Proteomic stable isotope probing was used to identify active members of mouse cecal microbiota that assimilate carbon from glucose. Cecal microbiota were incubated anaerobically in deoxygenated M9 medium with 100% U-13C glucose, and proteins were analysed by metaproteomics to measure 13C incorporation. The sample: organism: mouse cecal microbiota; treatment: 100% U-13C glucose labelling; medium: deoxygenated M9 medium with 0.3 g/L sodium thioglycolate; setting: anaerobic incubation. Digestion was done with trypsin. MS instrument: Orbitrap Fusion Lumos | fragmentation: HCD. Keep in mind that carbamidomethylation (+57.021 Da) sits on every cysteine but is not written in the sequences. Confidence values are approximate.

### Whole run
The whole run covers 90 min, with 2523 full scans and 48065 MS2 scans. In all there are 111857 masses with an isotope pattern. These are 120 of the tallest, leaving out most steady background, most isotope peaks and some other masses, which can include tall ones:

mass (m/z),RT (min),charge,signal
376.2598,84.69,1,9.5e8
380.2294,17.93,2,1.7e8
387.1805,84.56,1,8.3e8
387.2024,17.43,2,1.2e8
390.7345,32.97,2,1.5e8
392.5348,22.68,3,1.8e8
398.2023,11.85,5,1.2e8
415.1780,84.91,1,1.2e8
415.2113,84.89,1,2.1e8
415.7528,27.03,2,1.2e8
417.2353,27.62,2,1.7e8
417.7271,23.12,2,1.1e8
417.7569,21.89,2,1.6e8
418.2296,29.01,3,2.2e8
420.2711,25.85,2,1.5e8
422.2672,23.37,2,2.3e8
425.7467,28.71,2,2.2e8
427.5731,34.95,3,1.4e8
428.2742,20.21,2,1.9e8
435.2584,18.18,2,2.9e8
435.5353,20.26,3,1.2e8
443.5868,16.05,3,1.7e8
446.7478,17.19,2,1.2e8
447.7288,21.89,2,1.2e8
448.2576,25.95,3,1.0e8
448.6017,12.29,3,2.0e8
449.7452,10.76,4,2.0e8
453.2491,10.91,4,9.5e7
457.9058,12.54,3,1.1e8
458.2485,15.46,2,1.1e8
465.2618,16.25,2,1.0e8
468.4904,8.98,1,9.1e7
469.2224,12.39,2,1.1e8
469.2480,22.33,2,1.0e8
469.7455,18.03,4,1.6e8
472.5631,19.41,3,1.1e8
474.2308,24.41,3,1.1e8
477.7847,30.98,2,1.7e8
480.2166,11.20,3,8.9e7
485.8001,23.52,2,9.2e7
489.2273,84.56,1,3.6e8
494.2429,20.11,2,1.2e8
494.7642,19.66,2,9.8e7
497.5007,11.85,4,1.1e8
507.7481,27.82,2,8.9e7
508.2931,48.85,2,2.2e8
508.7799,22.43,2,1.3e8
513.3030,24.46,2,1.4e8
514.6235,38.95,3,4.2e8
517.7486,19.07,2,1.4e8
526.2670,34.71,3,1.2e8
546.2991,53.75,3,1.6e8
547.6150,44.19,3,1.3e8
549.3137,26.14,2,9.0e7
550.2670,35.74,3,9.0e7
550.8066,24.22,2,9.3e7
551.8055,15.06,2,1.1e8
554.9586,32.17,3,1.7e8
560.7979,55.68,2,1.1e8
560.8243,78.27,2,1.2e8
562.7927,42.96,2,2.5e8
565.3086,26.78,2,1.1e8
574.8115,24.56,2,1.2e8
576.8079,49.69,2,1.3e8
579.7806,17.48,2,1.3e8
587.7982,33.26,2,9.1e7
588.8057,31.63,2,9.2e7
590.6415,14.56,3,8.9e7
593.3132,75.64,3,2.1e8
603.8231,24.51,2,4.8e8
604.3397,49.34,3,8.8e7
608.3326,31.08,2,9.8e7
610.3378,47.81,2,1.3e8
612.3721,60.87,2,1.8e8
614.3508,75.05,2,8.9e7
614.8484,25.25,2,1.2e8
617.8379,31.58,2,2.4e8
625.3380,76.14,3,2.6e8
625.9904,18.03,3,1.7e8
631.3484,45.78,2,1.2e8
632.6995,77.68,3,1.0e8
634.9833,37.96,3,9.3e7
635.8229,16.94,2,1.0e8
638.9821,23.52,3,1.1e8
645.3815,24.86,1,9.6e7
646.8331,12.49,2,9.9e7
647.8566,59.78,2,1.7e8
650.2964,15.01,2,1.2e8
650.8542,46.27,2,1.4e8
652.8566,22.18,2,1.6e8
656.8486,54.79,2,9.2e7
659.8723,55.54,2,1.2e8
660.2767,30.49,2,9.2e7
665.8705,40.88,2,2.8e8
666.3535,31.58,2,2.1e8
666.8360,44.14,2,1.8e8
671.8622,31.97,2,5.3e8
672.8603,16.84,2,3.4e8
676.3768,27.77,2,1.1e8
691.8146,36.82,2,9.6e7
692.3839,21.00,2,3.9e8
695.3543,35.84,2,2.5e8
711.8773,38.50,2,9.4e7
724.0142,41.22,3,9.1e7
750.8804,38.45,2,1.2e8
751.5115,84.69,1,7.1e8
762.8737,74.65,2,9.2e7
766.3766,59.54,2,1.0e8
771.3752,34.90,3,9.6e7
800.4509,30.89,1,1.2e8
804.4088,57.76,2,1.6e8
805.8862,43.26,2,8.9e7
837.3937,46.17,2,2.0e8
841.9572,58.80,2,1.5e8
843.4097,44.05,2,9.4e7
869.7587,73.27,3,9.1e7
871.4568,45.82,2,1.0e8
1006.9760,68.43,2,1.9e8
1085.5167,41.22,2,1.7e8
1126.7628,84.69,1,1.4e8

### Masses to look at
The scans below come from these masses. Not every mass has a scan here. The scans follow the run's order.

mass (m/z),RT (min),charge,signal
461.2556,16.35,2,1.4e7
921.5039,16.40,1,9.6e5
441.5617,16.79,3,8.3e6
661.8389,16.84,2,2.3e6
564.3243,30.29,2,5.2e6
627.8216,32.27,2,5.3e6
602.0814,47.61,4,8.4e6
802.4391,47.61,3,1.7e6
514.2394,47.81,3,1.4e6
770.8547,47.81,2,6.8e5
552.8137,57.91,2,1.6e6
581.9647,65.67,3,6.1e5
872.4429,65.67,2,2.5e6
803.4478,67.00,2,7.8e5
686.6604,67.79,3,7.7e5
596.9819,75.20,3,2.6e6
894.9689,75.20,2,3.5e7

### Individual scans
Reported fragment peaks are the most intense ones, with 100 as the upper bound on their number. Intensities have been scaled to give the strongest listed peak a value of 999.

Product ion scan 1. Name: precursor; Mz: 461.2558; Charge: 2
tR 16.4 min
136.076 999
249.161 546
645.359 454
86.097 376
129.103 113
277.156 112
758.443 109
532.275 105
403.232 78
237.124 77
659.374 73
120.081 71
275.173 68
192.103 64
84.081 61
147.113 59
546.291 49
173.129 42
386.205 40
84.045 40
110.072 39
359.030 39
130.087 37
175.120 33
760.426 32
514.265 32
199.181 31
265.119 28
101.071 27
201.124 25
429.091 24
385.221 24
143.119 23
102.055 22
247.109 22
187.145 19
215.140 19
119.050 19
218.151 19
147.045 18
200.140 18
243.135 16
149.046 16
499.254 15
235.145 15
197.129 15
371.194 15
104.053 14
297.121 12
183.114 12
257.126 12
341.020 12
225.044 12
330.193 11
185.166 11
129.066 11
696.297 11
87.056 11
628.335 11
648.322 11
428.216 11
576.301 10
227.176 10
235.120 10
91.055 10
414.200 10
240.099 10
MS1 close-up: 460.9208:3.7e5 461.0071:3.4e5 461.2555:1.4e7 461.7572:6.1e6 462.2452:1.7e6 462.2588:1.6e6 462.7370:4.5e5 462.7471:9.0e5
Peptide: YLLEQGAK (confidence 0.99)
Interpreted peaks: 84.045 (E-H2O immonium), 84.081 (K-NH3 immonium), 86.097 (L/I immonium), 101.071 (Q immonium), 102.055 (E immonium), 129.066 (int GA), 129.103 (y1-H2O), 130.087 (y1-NH3), 136.076 (Y immonium), 147.113 (y1), 199.181 (int LL-CO), 200.140 (y2-H2O), 201.124 (y2-NH3), 215.140 (int LE-CO), 218.151 (y2), 227.176 (int LL), 243.135 (int LE), 249.161 (a2), 257.126 (int QGA), 275.173 (y3), 277.156 (b2), 371.194 (int LEQ), 385.221 (y4-H2O), 386.205 (y4-NH3), 403.232 (y4), 428.216 (int LEQG), 514.265 (y5-H2O), 532.275 (y5), 628.335 (y6-NH3), 645.359 (y6), 758.443 (y7)

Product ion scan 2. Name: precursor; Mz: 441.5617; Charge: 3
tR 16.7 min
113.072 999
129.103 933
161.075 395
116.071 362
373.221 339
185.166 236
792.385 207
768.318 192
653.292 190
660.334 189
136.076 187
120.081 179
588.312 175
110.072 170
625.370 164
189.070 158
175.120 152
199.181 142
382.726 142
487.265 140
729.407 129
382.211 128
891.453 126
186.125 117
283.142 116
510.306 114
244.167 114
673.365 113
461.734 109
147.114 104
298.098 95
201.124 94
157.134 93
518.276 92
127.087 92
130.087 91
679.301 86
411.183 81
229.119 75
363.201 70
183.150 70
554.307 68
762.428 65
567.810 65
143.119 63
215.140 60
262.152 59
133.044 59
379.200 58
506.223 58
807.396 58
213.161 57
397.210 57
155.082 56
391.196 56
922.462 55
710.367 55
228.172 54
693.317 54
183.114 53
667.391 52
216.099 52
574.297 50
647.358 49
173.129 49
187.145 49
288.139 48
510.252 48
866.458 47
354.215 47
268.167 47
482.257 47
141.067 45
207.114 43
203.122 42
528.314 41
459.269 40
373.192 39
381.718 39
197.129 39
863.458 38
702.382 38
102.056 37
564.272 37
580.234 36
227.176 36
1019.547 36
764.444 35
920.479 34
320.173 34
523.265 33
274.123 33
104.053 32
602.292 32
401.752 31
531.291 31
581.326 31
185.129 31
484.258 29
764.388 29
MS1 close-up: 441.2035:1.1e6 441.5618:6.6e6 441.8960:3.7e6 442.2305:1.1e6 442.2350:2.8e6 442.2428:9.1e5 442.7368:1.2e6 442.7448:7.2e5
Peptide: GMVICHPGQVKP (confidence 0.99)
Interpreted peaks: 104.053 (M immonium), 110.072 (H immonium), 116.071 (y1), 133.044 (C(cam) immonium), 161.075 (a2), 189.070 (b2), 244.167 (y2), 288.139 (b3), 381.718 (y7++), 461.734 (y8++), 518.276 (y9++), 528.314 (y5), 567.810 (y10++), 625.370 (y6), 762.428 (y7), 922.462 (y8)

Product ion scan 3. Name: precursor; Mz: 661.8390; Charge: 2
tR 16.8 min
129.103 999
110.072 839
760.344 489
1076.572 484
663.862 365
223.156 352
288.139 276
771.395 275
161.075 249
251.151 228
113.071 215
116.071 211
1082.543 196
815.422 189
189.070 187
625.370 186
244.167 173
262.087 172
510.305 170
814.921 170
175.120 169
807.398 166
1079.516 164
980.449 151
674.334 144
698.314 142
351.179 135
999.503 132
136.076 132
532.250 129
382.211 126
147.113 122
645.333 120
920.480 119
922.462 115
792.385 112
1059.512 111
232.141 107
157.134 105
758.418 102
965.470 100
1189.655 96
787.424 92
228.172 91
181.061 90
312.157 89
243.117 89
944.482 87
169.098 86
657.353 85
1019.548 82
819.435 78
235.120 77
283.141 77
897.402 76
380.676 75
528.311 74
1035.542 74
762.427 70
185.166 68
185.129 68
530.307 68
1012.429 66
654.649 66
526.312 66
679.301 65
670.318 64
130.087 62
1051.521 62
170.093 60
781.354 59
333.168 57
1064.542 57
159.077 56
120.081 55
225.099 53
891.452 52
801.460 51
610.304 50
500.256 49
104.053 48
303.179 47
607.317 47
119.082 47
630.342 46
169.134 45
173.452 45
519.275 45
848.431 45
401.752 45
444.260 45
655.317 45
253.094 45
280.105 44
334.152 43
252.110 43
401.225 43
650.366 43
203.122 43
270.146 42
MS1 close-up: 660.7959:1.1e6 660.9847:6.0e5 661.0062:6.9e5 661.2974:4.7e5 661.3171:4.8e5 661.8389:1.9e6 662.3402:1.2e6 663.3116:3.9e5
The same neutral mass as scan 2, in a different charge state and at about the same time. Shared peaks include scan 2's b2, b3, y1, y2, y5, y6, y7 and y8.
Peptide: GMVICHPGQVKP (confidence 0.99)
Interpreted peaks: 104.053 (M immonium), 110.072 (H immonium), 116.071 (y1), 161.075 (a2), 189.070 (b2), 244.167 (y2), 283.141 (int PGQ), 288.139 (b3), 382.211 (int PGQV), 401.225 (b4), 510.305 (int PGQVK), 528.311 (y5), 625.370 (y6), 670.318 (a6), 698.314 (b6), 762.427 (y7), 922.462 (y8), 980.449 (b9), 1035.542 (y9), 1051.521 (a10), 1079.516 (b10)

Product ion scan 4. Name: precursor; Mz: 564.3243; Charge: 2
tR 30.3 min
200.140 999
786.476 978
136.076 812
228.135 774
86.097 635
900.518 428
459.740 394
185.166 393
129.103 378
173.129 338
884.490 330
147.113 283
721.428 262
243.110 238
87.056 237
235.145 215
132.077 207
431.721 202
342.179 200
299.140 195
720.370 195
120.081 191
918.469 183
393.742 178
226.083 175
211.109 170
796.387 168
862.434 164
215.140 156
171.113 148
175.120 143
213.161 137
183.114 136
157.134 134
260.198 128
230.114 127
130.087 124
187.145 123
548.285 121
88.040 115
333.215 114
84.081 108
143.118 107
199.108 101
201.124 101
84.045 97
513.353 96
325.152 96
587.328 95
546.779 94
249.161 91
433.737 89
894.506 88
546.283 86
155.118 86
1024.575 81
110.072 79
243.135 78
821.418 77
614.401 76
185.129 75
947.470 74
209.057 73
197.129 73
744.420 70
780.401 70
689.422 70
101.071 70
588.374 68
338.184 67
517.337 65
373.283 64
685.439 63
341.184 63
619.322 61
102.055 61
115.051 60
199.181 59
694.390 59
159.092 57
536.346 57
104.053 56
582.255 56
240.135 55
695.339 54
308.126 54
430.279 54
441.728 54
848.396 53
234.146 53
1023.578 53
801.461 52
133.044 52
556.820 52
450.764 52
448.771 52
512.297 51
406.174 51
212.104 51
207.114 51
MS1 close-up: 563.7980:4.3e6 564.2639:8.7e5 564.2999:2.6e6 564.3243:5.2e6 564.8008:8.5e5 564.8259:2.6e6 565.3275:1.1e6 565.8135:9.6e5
Peptide: NLNPTAAISVK (confidence 0.99)
Interpreted peaks: 84.081 (K-NH3 immonium), 86.097 (L/I immonium), 87.056 (a1), 129.103 (y1-H2O), 130.087 (y1-NH3), 147.113 (y1), 200.140 (a2), 211.109 (b2-NH3), 228.135 (b2), 325.152 (b3-NH3), 333.215 (y3), 341.184 (int PTAA), 342.179 (b3), 393.742 (y8++), 450.764 (y9++), 517.337 (y5), 588.374 (y6), 689.422 (y7), 786.476 (y8), 900.518 (y9)
Probably co-isolated: NQYGQYLLK/2 at m/z 563.80, with 243.110 (b2), 260.198 (y2), 373.283 (y3), 406.174 (b3), 536.346 (y4), 721.428 (y6), 884.490 (y7)

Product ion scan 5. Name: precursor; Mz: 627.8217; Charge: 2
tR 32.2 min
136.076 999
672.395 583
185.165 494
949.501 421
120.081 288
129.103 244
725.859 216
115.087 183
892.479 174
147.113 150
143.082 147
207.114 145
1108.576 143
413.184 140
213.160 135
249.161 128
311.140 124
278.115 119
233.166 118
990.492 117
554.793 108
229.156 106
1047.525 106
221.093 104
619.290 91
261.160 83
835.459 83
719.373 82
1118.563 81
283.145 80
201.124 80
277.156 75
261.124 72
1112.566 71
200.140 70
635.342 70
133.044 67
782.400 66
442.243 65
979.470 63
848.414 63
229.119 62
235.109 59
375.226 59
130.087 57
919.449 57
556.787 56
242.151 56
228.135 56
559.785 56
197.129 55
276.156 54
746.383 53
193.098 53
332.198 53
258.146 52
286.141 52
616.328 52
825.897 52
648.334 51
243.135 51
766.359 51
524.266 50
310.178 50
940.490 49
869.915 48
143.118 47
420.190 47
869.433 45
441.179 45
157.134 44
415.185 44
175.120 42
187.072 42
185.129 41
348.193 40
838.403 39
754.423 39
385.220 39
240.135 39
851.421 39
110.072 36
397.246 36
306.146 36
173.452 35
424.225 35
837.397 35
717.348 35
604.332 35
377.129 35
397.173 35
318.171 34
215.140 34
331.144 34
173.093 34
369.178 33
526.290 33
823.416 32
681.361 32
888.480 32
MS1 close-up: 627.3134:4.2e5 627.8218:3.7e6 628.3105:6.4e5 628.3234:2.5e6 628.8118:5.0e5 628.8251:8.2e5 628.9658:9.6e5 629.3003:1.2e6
Peptide: AAYGGYPSLVEK (confidence 0.99)
Interpreted peaks: 115.087 (a2), 129.103 (y1-H2O), 130.087 (y1-NH3), 136.076 (Y immonium), 143.082 (b2), 147.113 (y1), 258.146 (y2-H2O), 276.156 (y2), 278.115 (int YGG), 306.146 (b3), 375.226 (y3), 397.246 (int PSLV), 420.190 (b5), 441.179 (int YGGY), 526.290 (int PSLVE), 556.787 (y10++), 672.395 (y6), 835.459 (y7), 892.479 (y8), 949.501 (y9), 1112.566 (y10)

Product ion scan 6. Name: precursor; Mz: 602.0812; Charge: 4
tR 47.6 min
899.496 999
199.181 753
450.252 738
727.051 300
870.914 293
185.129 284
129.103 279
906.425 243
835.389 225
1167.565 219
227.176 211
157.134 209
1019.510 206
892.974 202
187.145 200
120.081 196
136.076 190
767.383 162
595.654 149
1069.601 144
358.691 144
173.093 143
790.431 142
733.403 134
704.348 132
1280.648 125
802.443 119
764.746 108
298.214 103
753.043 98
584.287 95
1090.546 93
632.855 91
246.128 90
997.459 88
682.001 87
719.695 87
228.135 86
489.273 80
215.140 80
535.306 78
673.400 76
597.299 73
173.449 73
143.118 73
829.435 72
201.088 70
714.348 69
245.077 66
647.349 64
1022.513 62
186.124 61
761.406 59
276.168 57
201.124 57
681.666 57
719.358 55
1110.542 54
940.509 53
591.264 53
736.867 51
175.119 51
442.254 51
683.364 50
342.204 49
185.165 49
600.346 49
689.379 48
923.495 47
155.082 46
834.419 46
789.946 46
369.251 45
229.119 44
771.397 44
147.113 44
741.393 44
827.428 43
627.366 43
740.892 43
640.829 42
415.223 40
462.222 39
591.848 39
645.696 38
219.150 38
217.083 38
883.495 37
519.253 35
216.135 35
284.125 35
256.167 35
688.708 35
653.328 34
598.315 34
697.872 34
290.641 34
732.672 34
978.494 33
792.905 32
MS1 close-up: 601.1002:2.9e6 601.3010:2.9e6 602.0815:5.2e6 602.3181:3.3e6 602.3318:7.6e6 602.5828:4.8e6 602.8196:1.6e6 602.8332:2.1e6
Peptide: IIDENGGKLPDAIGIPEEQLRK (confidence 0.99)
Interpreted peaks: 129.103 (y1-H2O), 147.113 (y1), 199.181 (a2), 227.176 (b2), 284.125 (int PDA), 342.204 (b3), 450.252 (y7++), 489.273 (y13+++), 535.306 (y9++), 591.848 (y10++), 627.366 (y11++), 645.696 (y18+++), 673.400 (y5), 688.708 (y19+++), 727.051 (y20+++), 733.403 (y13++), 764.746 (y21+++), 789.946 (y14++), 802.443 (y6), 827.428 (b8), 899.496 (y7), 940.509 (b9), 1069.601 (y9)

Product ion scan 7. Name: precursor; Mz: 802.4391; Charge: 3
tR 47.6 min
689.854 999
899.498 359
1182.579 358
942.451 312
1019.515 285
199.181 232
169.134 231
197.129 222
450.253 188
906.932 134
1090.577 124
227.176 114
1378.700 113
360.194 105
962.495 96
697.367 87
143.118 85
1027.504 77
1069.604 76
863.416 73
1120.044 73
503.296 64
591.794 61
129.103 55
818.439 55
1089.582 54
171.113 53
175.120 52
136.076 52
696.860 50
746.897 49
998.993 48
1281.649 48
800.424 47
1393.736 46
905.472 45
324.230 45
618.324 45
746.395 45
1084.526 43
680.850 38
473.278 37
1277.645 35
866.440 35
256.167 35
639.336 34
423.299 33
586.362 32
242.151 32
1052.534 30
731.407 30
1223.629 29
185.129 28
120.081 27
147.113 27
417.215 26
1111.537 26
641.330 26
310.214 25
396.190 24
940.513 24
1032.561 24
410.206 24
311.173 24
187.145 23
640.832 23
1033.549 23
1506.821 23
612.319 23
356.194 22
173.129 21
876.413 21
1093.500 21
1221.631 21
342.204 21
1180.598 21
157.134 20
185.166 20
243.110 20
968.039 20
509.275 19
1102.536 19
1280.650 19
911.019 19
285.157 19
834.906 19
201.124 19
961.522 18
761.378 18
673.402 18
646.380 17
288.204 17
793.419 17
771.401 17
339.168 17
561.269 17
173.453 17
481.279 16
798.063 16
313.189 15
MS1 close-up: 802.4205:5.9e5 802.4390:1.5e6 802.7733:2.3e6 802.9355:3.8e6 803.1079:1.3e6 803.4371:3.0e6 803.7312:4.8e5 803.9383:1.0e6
The same neutral mass as scan 6, in a different charge state and at about the same time. Shared peaks include scan 6's b2, b3, b9, y1, y5, y7, y7++ and y9.
Peptide: IIDENGGKLPDAIGIPEEQLRK (confidence 0.99)
Interpreted peaks: 129.103 (y1-H2O), 147.113 (y1), 199.181 (a2), 227.176 (b2), 242.151 (int AIG), 342.204 (b3), 450.253 (y7++), 612.319 (b12++), 673.402 (y5), 697.367 (b14++), 899.498 (y7), 911.019 (y17++), 940.513 (b9), 968.039 (y18++), 1032.561 (y19++), 1069.604 (y9), 1223.629 (b12), 1393.736 (b14), 1506.821 (b15)
Probably co-isolated: ILPVYGGSSIDSQIR/2 at m/z 802.94, with 175.120 (y1), 288.204 (y2), 324.230 (b3), 423.299 (b4), 503.296 (y4), 586.362 (b5), 618.324 (y5), 731.407 (y6), 818.439 (y7), 905.472 (y8), 962.495 (y9), 1019.515 (y10), 1182.579 (y11), 1281.649 (y12), 1378.700 (y13)

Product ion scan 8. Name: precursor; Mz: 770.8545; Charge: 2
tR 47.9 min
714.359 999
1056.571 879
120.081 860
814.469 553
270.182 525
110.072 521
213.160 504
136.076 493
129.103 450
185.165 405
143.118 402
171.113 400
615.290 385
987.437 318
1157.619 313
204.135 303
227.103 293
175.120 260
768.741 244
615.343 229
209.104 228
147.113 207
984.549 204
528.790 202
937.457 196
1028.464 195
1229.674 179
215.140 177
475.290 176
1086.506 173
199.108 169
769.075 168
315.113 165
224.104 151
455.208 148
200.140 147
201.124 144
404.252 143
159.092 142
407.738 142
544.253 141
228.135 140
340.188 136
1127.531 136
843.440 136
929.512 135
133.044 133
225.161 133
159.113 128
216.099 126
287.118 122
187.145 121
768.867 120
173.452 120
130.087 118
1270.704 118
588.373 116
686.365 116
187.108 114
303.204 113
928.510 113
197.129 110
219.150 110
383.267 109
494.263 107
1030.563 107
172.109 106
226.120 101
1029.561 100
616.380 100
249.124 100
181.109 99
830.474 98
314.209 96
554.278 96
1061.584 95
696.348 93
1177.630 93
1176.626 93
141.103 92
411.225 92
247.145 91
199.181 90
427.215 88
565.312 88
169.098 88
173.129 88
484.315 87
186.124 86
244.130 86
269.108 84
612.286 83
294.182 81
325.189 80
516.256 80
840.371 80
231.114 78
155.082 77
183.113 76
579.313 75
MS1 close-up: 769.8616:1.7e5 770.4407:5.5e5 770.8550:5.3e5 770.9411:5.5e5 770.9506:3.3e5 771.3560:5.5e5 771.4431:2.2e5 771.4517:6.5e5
Peptide: SVMHVFCDLYNR (confidence 0.99)
Interpreted peaks: 110.072 (H immonium), 120.081 (F immonium), 133.044 (C(cam) immonium), 136.076 (Y immonium), 159.113 (a2), 169.098 (b2-H2O), 175.120 (y1), 187.108 (b2), 427.215 (a4), 455.208 (b4), 554.278 (b5), 565.312 (y4), 612.286 (y9++), 840.371 (y6), 987.437 (y7), 1086.506 (y8)

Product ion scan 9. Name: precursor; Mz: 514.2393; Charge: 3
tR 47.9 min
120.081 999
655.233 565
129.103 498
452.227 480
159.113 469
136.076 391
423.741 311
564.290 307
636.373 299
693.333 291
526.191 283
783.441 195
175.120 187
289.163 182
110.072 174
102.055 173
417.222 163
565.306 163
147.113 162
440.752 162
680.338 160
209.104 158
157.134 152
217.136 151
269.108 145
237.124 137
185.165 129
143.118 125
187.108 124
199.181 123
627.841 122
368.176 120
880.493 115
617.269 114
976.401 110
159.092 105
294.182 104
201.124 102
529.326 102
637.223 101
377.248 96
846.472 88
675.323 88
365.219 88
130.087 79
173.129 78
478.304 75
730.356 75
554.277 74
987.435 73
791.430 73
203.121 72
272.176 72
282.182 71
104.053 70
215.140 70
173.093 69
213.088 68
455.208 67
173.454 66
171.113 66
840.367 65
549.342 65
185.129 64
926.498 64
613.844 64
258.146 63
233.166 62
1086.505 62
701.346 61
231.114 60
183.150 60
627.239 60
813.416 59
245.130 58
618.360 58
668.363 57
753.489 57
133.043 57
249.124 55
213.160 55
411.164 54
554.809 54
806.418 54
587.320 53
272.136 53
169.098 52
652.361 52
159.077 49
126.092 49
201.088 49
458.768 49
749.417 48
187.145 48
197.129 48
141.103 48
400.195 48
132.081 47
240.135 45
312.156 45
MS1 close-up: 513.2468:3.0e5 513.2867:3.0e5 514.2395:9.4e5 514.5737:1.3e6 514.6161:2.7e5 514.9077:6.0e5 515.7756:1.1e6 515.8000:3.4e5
Same neutral mass as scan 8, in a different charge state and at about the same time. Shared peaks include that scan's b2, b4, b5, y1, y4, y6, y7 and y8.
Peptide: SVMHVFCDLYNR (confidence 0.99)
Interpreted peaks: 104.053 (M immonium), 110.072 (H immonium), 120.081 (F immonium), 133.043 (C(cam) immonium), 136.076 (Y immonium), 159.113 (a2), 169.098 (b2-H2O), 175.120 (y1), 187.108 (b2), 272.136 (y2-NH3), 289.163 (y2), 368.176 (int VMH), 452.227 (y3), 455.208 (b4), 554.277 (b5), 565.306 (y4), 680.338 (y5), 701.346 (b6), 840.367 (y6), 976.401 (b8), 987.435 (y7), 1086.505 (y8)

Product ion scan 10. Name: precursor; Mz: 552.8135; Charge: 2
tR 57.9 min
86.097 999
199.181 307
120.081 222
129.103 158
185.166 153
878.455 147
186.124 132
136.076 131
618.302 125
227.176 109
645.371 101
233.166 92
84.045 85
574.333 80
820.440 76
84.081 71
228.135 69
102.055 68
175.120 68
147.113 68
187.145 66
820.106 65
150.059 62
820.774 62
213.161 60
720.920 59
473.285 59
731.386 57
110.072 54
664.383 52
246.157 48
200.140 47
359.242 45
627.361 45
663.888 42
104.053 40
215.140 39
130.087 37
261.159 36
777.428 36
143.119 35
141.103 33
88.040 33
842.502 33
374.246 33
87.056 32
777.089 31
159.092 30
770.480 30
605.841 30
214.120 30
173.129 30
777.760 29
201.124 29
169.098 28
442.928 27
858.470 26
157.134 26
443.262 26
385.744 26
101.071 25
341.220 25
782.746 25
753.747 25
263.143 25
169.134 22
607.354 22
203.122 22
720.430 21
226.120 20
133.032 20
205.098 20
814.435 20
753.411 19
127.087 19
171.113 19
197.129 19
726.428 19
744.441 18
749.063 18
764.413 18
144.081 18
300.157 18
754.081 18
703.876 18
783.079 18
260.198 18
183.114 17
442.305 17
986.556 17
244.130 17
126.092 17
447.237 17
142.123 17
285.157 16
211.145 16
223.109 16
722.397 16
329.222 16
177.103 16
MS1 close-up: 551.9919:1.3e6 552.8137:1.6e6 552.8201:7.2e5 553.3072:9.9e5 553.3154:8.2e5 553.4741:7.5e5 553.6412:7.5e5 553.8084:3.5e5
Peptide: LIFIGNWNK (confidence 0.99)
Interpreted peaks: 84.081 (K-NH3 immonium), 86.097 (L/I immonium), 87.056 (N immonium), 120.081 (F immonium), 129.103 (y1-H2O), 130.087 (y1-NH3), 147.113 (y1), 159.092 (W immonium), 199.181 (a2), 227.176 (b2), 244.130 (y2-NH3), 261.159 (y2), 285.157 (int IGN), 374.246 (b3), 447.237 (y3), 618.302 (y5), 731.386 (y6), 878.455 (y7)

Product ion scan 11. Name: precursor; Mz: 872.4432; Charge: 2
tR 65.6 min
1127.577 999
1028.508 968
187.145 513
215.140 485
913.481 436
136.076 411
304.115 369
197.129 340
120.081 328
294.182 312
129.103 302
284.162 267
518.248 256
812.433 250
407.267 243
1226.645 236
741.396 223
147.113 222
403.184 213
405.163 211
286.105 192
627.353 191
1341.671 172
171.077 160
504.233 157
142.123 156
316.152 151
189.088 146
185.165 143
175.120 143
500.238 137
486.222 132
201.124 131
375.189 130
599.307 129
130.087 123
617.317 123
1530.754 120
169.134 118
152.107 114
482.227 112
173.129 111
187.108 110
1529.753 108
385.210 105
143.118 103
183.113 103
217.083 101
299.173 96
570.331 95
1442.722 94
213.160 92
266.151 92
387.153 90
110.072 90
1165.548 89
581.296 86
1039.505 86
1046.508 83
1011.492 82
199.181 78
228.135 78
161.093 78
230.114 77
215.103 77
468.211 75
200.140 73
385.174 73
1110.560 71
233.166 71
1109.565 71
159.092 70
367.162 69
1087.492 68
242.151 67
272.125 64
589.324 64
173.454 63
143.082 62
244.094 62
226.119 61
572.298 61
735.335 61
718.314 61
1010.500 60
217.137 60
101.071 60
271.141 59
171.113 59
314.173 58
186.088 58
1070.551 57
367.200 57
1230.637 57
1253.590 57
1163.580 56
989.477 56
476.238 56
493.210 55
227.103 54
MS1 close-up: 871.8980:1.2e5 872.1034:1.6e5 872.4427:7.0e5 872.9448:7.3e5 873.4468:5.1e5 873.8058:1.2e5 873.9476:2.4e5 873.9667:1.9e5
Peptide: LTSTDVVDTANGYLFK (confidence 0.99)
Interpreted peaks: 120.081 (F immonium), 129.103 (y1-H2O), 130.087 (y1-NH3), 136.076 (Y immonium), 147.113 (y1), 161.093 (int TS-CO), 171.077 (int TS-H2O), 186.088 (int AN), 187.108 (int DV-CO), 187.145 (a2), 189.088 (int TS), 197.129 (b2-H2O), 215.103 (int DV), 215.140 (b2), 217.083 (int TD), 284.162 (b3-H2O), 286.105 (int STD-H2O), 294.182 (y2), 304.115 (int STD), 314.173 (int DVV), 316.152 (int TDV), 385.210 (b4-H2O), 403.184 (int STDV), 405.163 (int TSTD), 407.267 (y3), 500.238 (b5-H2O), 518.248 (b5), 570.331 (y4), 589.324 (a6), 599.307 (b6-H2O), 617.317 (b6), 627.353 (y5), 741.396 (y6), 812.433 (y7), 913.481 (y8), 1010.500 (y9-H2O), 1028.508 (y9), 1109.565 (y10-H2O), 1110.560 (y10-NH3), 1127.577 (y10), 1226.645 (y11), 1341.671 (y12), 1442.722 (y13), 1529.753 (y14), 1530.754 (y14 13C)

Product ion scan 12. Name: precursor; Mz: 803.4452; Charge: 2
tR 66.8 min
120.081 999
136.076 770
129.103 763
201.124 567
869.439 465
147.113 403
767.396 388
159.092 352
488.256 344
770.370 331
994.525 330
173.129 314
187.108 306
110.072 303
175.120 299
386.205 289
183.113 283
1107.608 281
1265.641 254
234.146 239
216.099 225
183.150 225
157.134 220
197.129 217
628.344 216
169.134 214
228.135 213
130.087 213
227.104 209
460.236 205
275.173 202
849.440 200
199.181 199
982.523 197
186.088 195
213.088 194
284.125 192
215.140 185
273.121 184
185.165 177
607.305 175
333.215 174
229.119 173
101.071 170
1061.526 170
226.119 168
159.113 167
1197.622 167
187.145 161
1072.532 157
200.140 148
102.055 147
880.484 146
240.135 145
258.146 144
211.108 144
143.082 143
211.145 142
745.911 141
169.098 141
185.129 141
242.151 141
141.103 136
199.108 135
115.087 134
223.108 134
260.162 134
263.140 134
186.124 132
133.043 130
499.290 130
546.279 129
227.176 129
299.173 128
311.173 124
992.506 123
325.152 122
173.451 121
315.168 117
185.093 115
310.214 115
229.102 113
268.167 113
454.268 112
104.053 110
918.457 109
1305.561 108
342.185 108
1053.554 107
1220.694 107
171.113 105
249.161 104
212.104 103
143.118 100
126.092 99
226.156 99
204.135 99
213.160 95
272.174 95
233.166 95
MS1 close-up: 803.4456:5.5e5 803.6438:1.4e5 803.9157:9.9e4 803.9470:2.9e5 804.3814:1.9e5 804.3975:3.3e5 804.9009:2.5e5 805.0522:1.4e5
Peptide: LSGQLLNIGDYVVSK (confidence 0.99)
Interpreted peaks: 101.071 (Q immonium), 129.103 (y1-H2O), 130.087 (y1-NH3), 136.076 (Y immonium), 147.113 (y1), 173.129 (a2), 183.113 (b2-H2O), 201.124 (b2), 234.146 (y2), 240.135 (b3-H2O), 258.146 (b3), 273.121 (int SGQ), 299.173 (int GQL), 333.215 (y3), 386.205 (b4), 499.290 (b5), 767.396 (y7), 880.484 (y8), 994.525 (y9), 1107.608 (y10), 1220.694 (y11)

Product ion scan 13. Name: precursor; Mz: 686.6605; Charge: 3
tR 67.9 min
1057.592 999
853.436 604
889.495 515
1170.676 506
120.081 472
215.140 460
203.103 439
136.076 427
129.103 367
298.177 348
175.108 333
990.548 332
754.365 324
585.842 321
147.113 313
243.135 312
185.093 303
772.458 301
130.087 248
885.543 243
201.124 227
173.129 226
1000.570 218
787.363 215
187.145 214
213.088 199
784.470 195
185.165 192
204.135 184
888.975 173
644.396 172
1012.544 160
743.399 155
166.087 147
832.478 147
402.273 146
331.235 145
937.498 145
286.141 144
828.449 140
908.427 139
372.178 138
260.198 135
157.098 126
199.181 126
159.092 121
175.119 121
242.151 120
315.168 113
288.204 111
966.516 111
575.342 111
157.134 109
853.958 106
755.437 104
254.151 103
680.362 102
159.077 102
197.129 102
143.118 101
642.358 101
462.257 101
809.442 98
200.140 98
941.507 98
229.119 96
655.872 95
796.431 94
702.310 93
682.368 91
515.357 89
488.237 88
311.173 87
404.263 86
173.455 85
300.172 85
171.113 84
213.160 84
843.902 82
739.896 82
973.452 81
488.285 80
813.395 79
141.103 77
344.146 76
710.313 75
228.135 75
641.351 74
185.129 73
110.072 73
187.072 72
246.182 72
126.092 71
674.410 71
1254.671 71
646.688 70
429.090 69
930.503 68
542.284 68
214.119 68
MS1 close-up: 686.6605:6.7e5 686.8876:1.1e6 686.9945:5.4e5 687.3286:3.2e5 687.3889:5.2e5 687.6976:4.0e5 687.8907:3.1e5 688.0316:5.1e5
Peptide: IEELGLTGMDWYMDTRK (confidence 0.99)
Interpreted peaks: 129.103 (y1-H2O), 130.087 (y1-NH3), 136.076 (Y immonium), 147.113 (y1), 159.092 (W immonium), 215.140 (a2), 243.135 (b2), 372.178 (b3), 404.263 (y3), 542.284 (b5), 702.310 (y11++), 787.363 (y13++), 813.395 (y6), 843.902 (y14++), 908.427 (y15++)

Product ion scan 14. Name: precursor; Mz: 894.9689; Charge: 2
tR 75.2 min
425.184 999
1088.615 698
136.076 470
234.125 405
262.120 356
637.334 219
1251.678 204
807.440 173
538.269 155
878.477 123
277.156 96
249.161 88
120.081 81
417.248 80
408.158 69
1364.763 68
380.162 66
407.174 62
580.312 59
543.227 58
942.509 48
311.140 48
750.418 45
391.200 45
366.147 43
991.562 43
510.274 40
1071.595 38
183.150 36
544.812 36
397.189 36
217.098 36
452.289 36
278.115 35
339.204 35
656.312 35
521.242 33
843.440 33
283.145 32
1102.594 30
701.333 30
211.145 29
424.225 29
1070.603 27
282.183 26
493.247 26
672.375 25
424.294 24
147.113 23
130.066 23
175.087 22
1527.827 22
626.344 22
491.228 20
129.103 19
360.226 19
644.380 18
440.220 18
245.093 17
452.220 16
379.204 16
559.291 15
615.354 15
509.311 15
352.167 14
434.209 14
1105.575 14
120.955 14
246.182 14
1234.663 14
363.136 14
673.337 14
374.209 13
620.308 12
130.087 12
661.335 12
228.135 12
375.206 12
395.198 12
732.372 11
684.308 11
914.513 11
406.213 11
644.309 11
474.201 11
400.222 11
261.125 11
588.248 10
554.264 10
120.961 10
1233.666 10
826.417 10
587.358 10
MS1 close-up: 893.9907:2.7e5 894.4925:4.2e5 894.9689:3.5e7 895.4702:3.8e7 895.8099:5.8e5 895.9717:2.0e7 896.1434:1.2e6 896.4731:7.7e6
Peptide: NFYLYPLAGIGYGNVK (confidence 0.99)
Interpreted peaks: 120.081 (F immonium), 129.103 (y1-H2O), 130.087 (y1-NH3), 136.076 (Y immonium), 147.113 (y1), 183.150 (int PL-CO), 211.145 (int PL), 228.135 (int GIG), 234.125 (a2), 245.093 (b2-NH3), 246.182 (y2), 249.161 (int YL-CO), 261.125 (int YP), 262.120 (b2), 277.156 (int YL), 278.115 (int GYG), 282.183 (int PLA), 283.145 (int FY-CO), 311.140 (int FY), 339.204 (int PLAG), 360.226 (y3), 374.209 (int LYP), 391.200 (int GIGY), 397.189 (a3), 400.222 (y4-NH3), 407.174 (b3-H2O), 408.158 (b3-NH3), 417.248 (y4), 424.225 (int FYL), 425.184 (b3), 434.209 (int YGNV), 440.220 (int YLY), 452.289 (int PLAGI), 509.311 (int PLAGIG), 510.274 (a4), 521.242 (b4-NH3), 538.269 (b4), 544.812 (y11++), 580.312 (y5), 620.308 (y6-NH3), 626.344 (y12++), 637.334 (y6), 673.337 (a5), 684.308 (b5-NH3), 701.333 (b5), 750.418 (y7), 807.440 (y8), 878.477 (y9), 991.562 (y10), 1071.595 (y11-NH3), 1088.615 (y11), 1234.663 (y12-NH3), 1251.678 (y12), 1364.763 (y13), 1527.827 (y14)

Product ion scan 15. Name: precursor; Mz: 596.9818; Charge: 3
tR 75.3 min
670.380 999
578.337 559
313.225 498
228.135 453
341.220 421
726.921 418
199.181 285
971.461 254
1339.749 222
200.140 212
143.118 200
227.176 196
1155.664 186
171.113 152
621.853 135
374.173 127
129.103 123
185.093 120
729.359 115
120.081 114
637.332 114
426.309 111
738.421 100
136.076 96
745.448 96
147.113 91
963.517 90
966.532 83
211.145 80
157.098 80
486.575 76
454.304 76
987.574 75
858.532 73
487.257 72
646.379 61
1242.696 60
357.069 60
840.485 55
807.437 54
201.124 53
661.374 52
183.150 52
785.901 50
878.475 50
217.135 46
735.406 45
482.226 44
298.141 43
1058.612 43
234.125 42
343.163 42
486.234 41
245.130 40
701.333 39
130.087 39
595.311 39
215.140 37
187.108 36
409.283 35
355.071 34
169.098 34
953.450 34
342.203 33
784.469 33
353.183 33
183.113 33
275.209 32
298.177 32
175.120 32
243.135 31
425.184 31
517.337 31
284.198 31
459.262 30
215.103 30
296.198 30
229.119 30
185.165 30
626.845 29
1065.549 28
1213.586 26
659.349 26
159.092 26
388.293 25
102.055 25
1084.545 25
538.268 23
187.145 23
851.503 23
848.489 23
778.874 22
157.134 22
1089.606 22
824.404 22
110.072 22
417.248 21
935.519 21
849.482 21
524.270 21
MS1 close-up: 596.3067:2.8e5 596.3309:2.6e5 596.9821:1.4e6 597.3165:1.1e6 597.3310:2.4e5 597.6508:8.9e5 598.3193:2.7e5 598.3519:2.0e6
The same neutral mass as scan 14, in a different charge state and at about the same time. Shared peaks include that scan's b3, b4, b5, y1, y4, y6, y8 and y9.
Peptide: NFYLYPLAGIGYGNVK (confidence 0.90)
Interpreted peaks: 120.081 (F immonium), 129.103 (y1-H2O), 130.087 (y1-NH3), 136.076 (Y immonium), 147.113 (y1), 234.125 (a2), 417.248 (y4), 425.184 (b3), 538.268 (b4), 637.332 (y6), 701.333 (b5), 807.437 (y8), 878.475 (y9)

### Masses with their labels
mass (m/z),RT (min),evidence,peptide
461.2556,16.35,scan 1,YLLEQGAK
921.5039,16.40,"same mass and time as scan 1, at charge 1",YLLEQGAK
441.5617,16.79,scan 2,GMVICHPGQVKP
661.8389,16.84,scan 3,GMVICHPGQVKP
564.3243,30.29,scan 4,NLNPTAAISVK
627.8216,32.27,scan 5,AAYGGYPSLVEK
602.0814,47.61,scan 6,IIDENGGKLPDAIGIPEEQLRK
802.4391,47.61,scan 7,IIDENGGKLPDAIGIPEEQLRK
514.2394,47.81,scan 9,SVMHVFCDLYNR
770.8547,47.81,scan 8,SVMHVFCDLYNR
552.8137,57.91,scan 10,LIFIGNWNK
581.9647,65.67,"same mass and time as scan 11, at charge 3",LTSTDVVDTANGYLFK
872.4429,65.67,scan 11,LTSTDVVDTANGYLFK
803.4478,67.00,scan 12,LSGQLLNIGDYVVSK
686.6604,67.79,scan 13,IEELGLTGMDWYMDTRK
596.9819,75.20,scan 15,NFYLYPLAGIGYGNVK
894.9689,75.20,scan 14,NFYLYPLAGIGYGNVK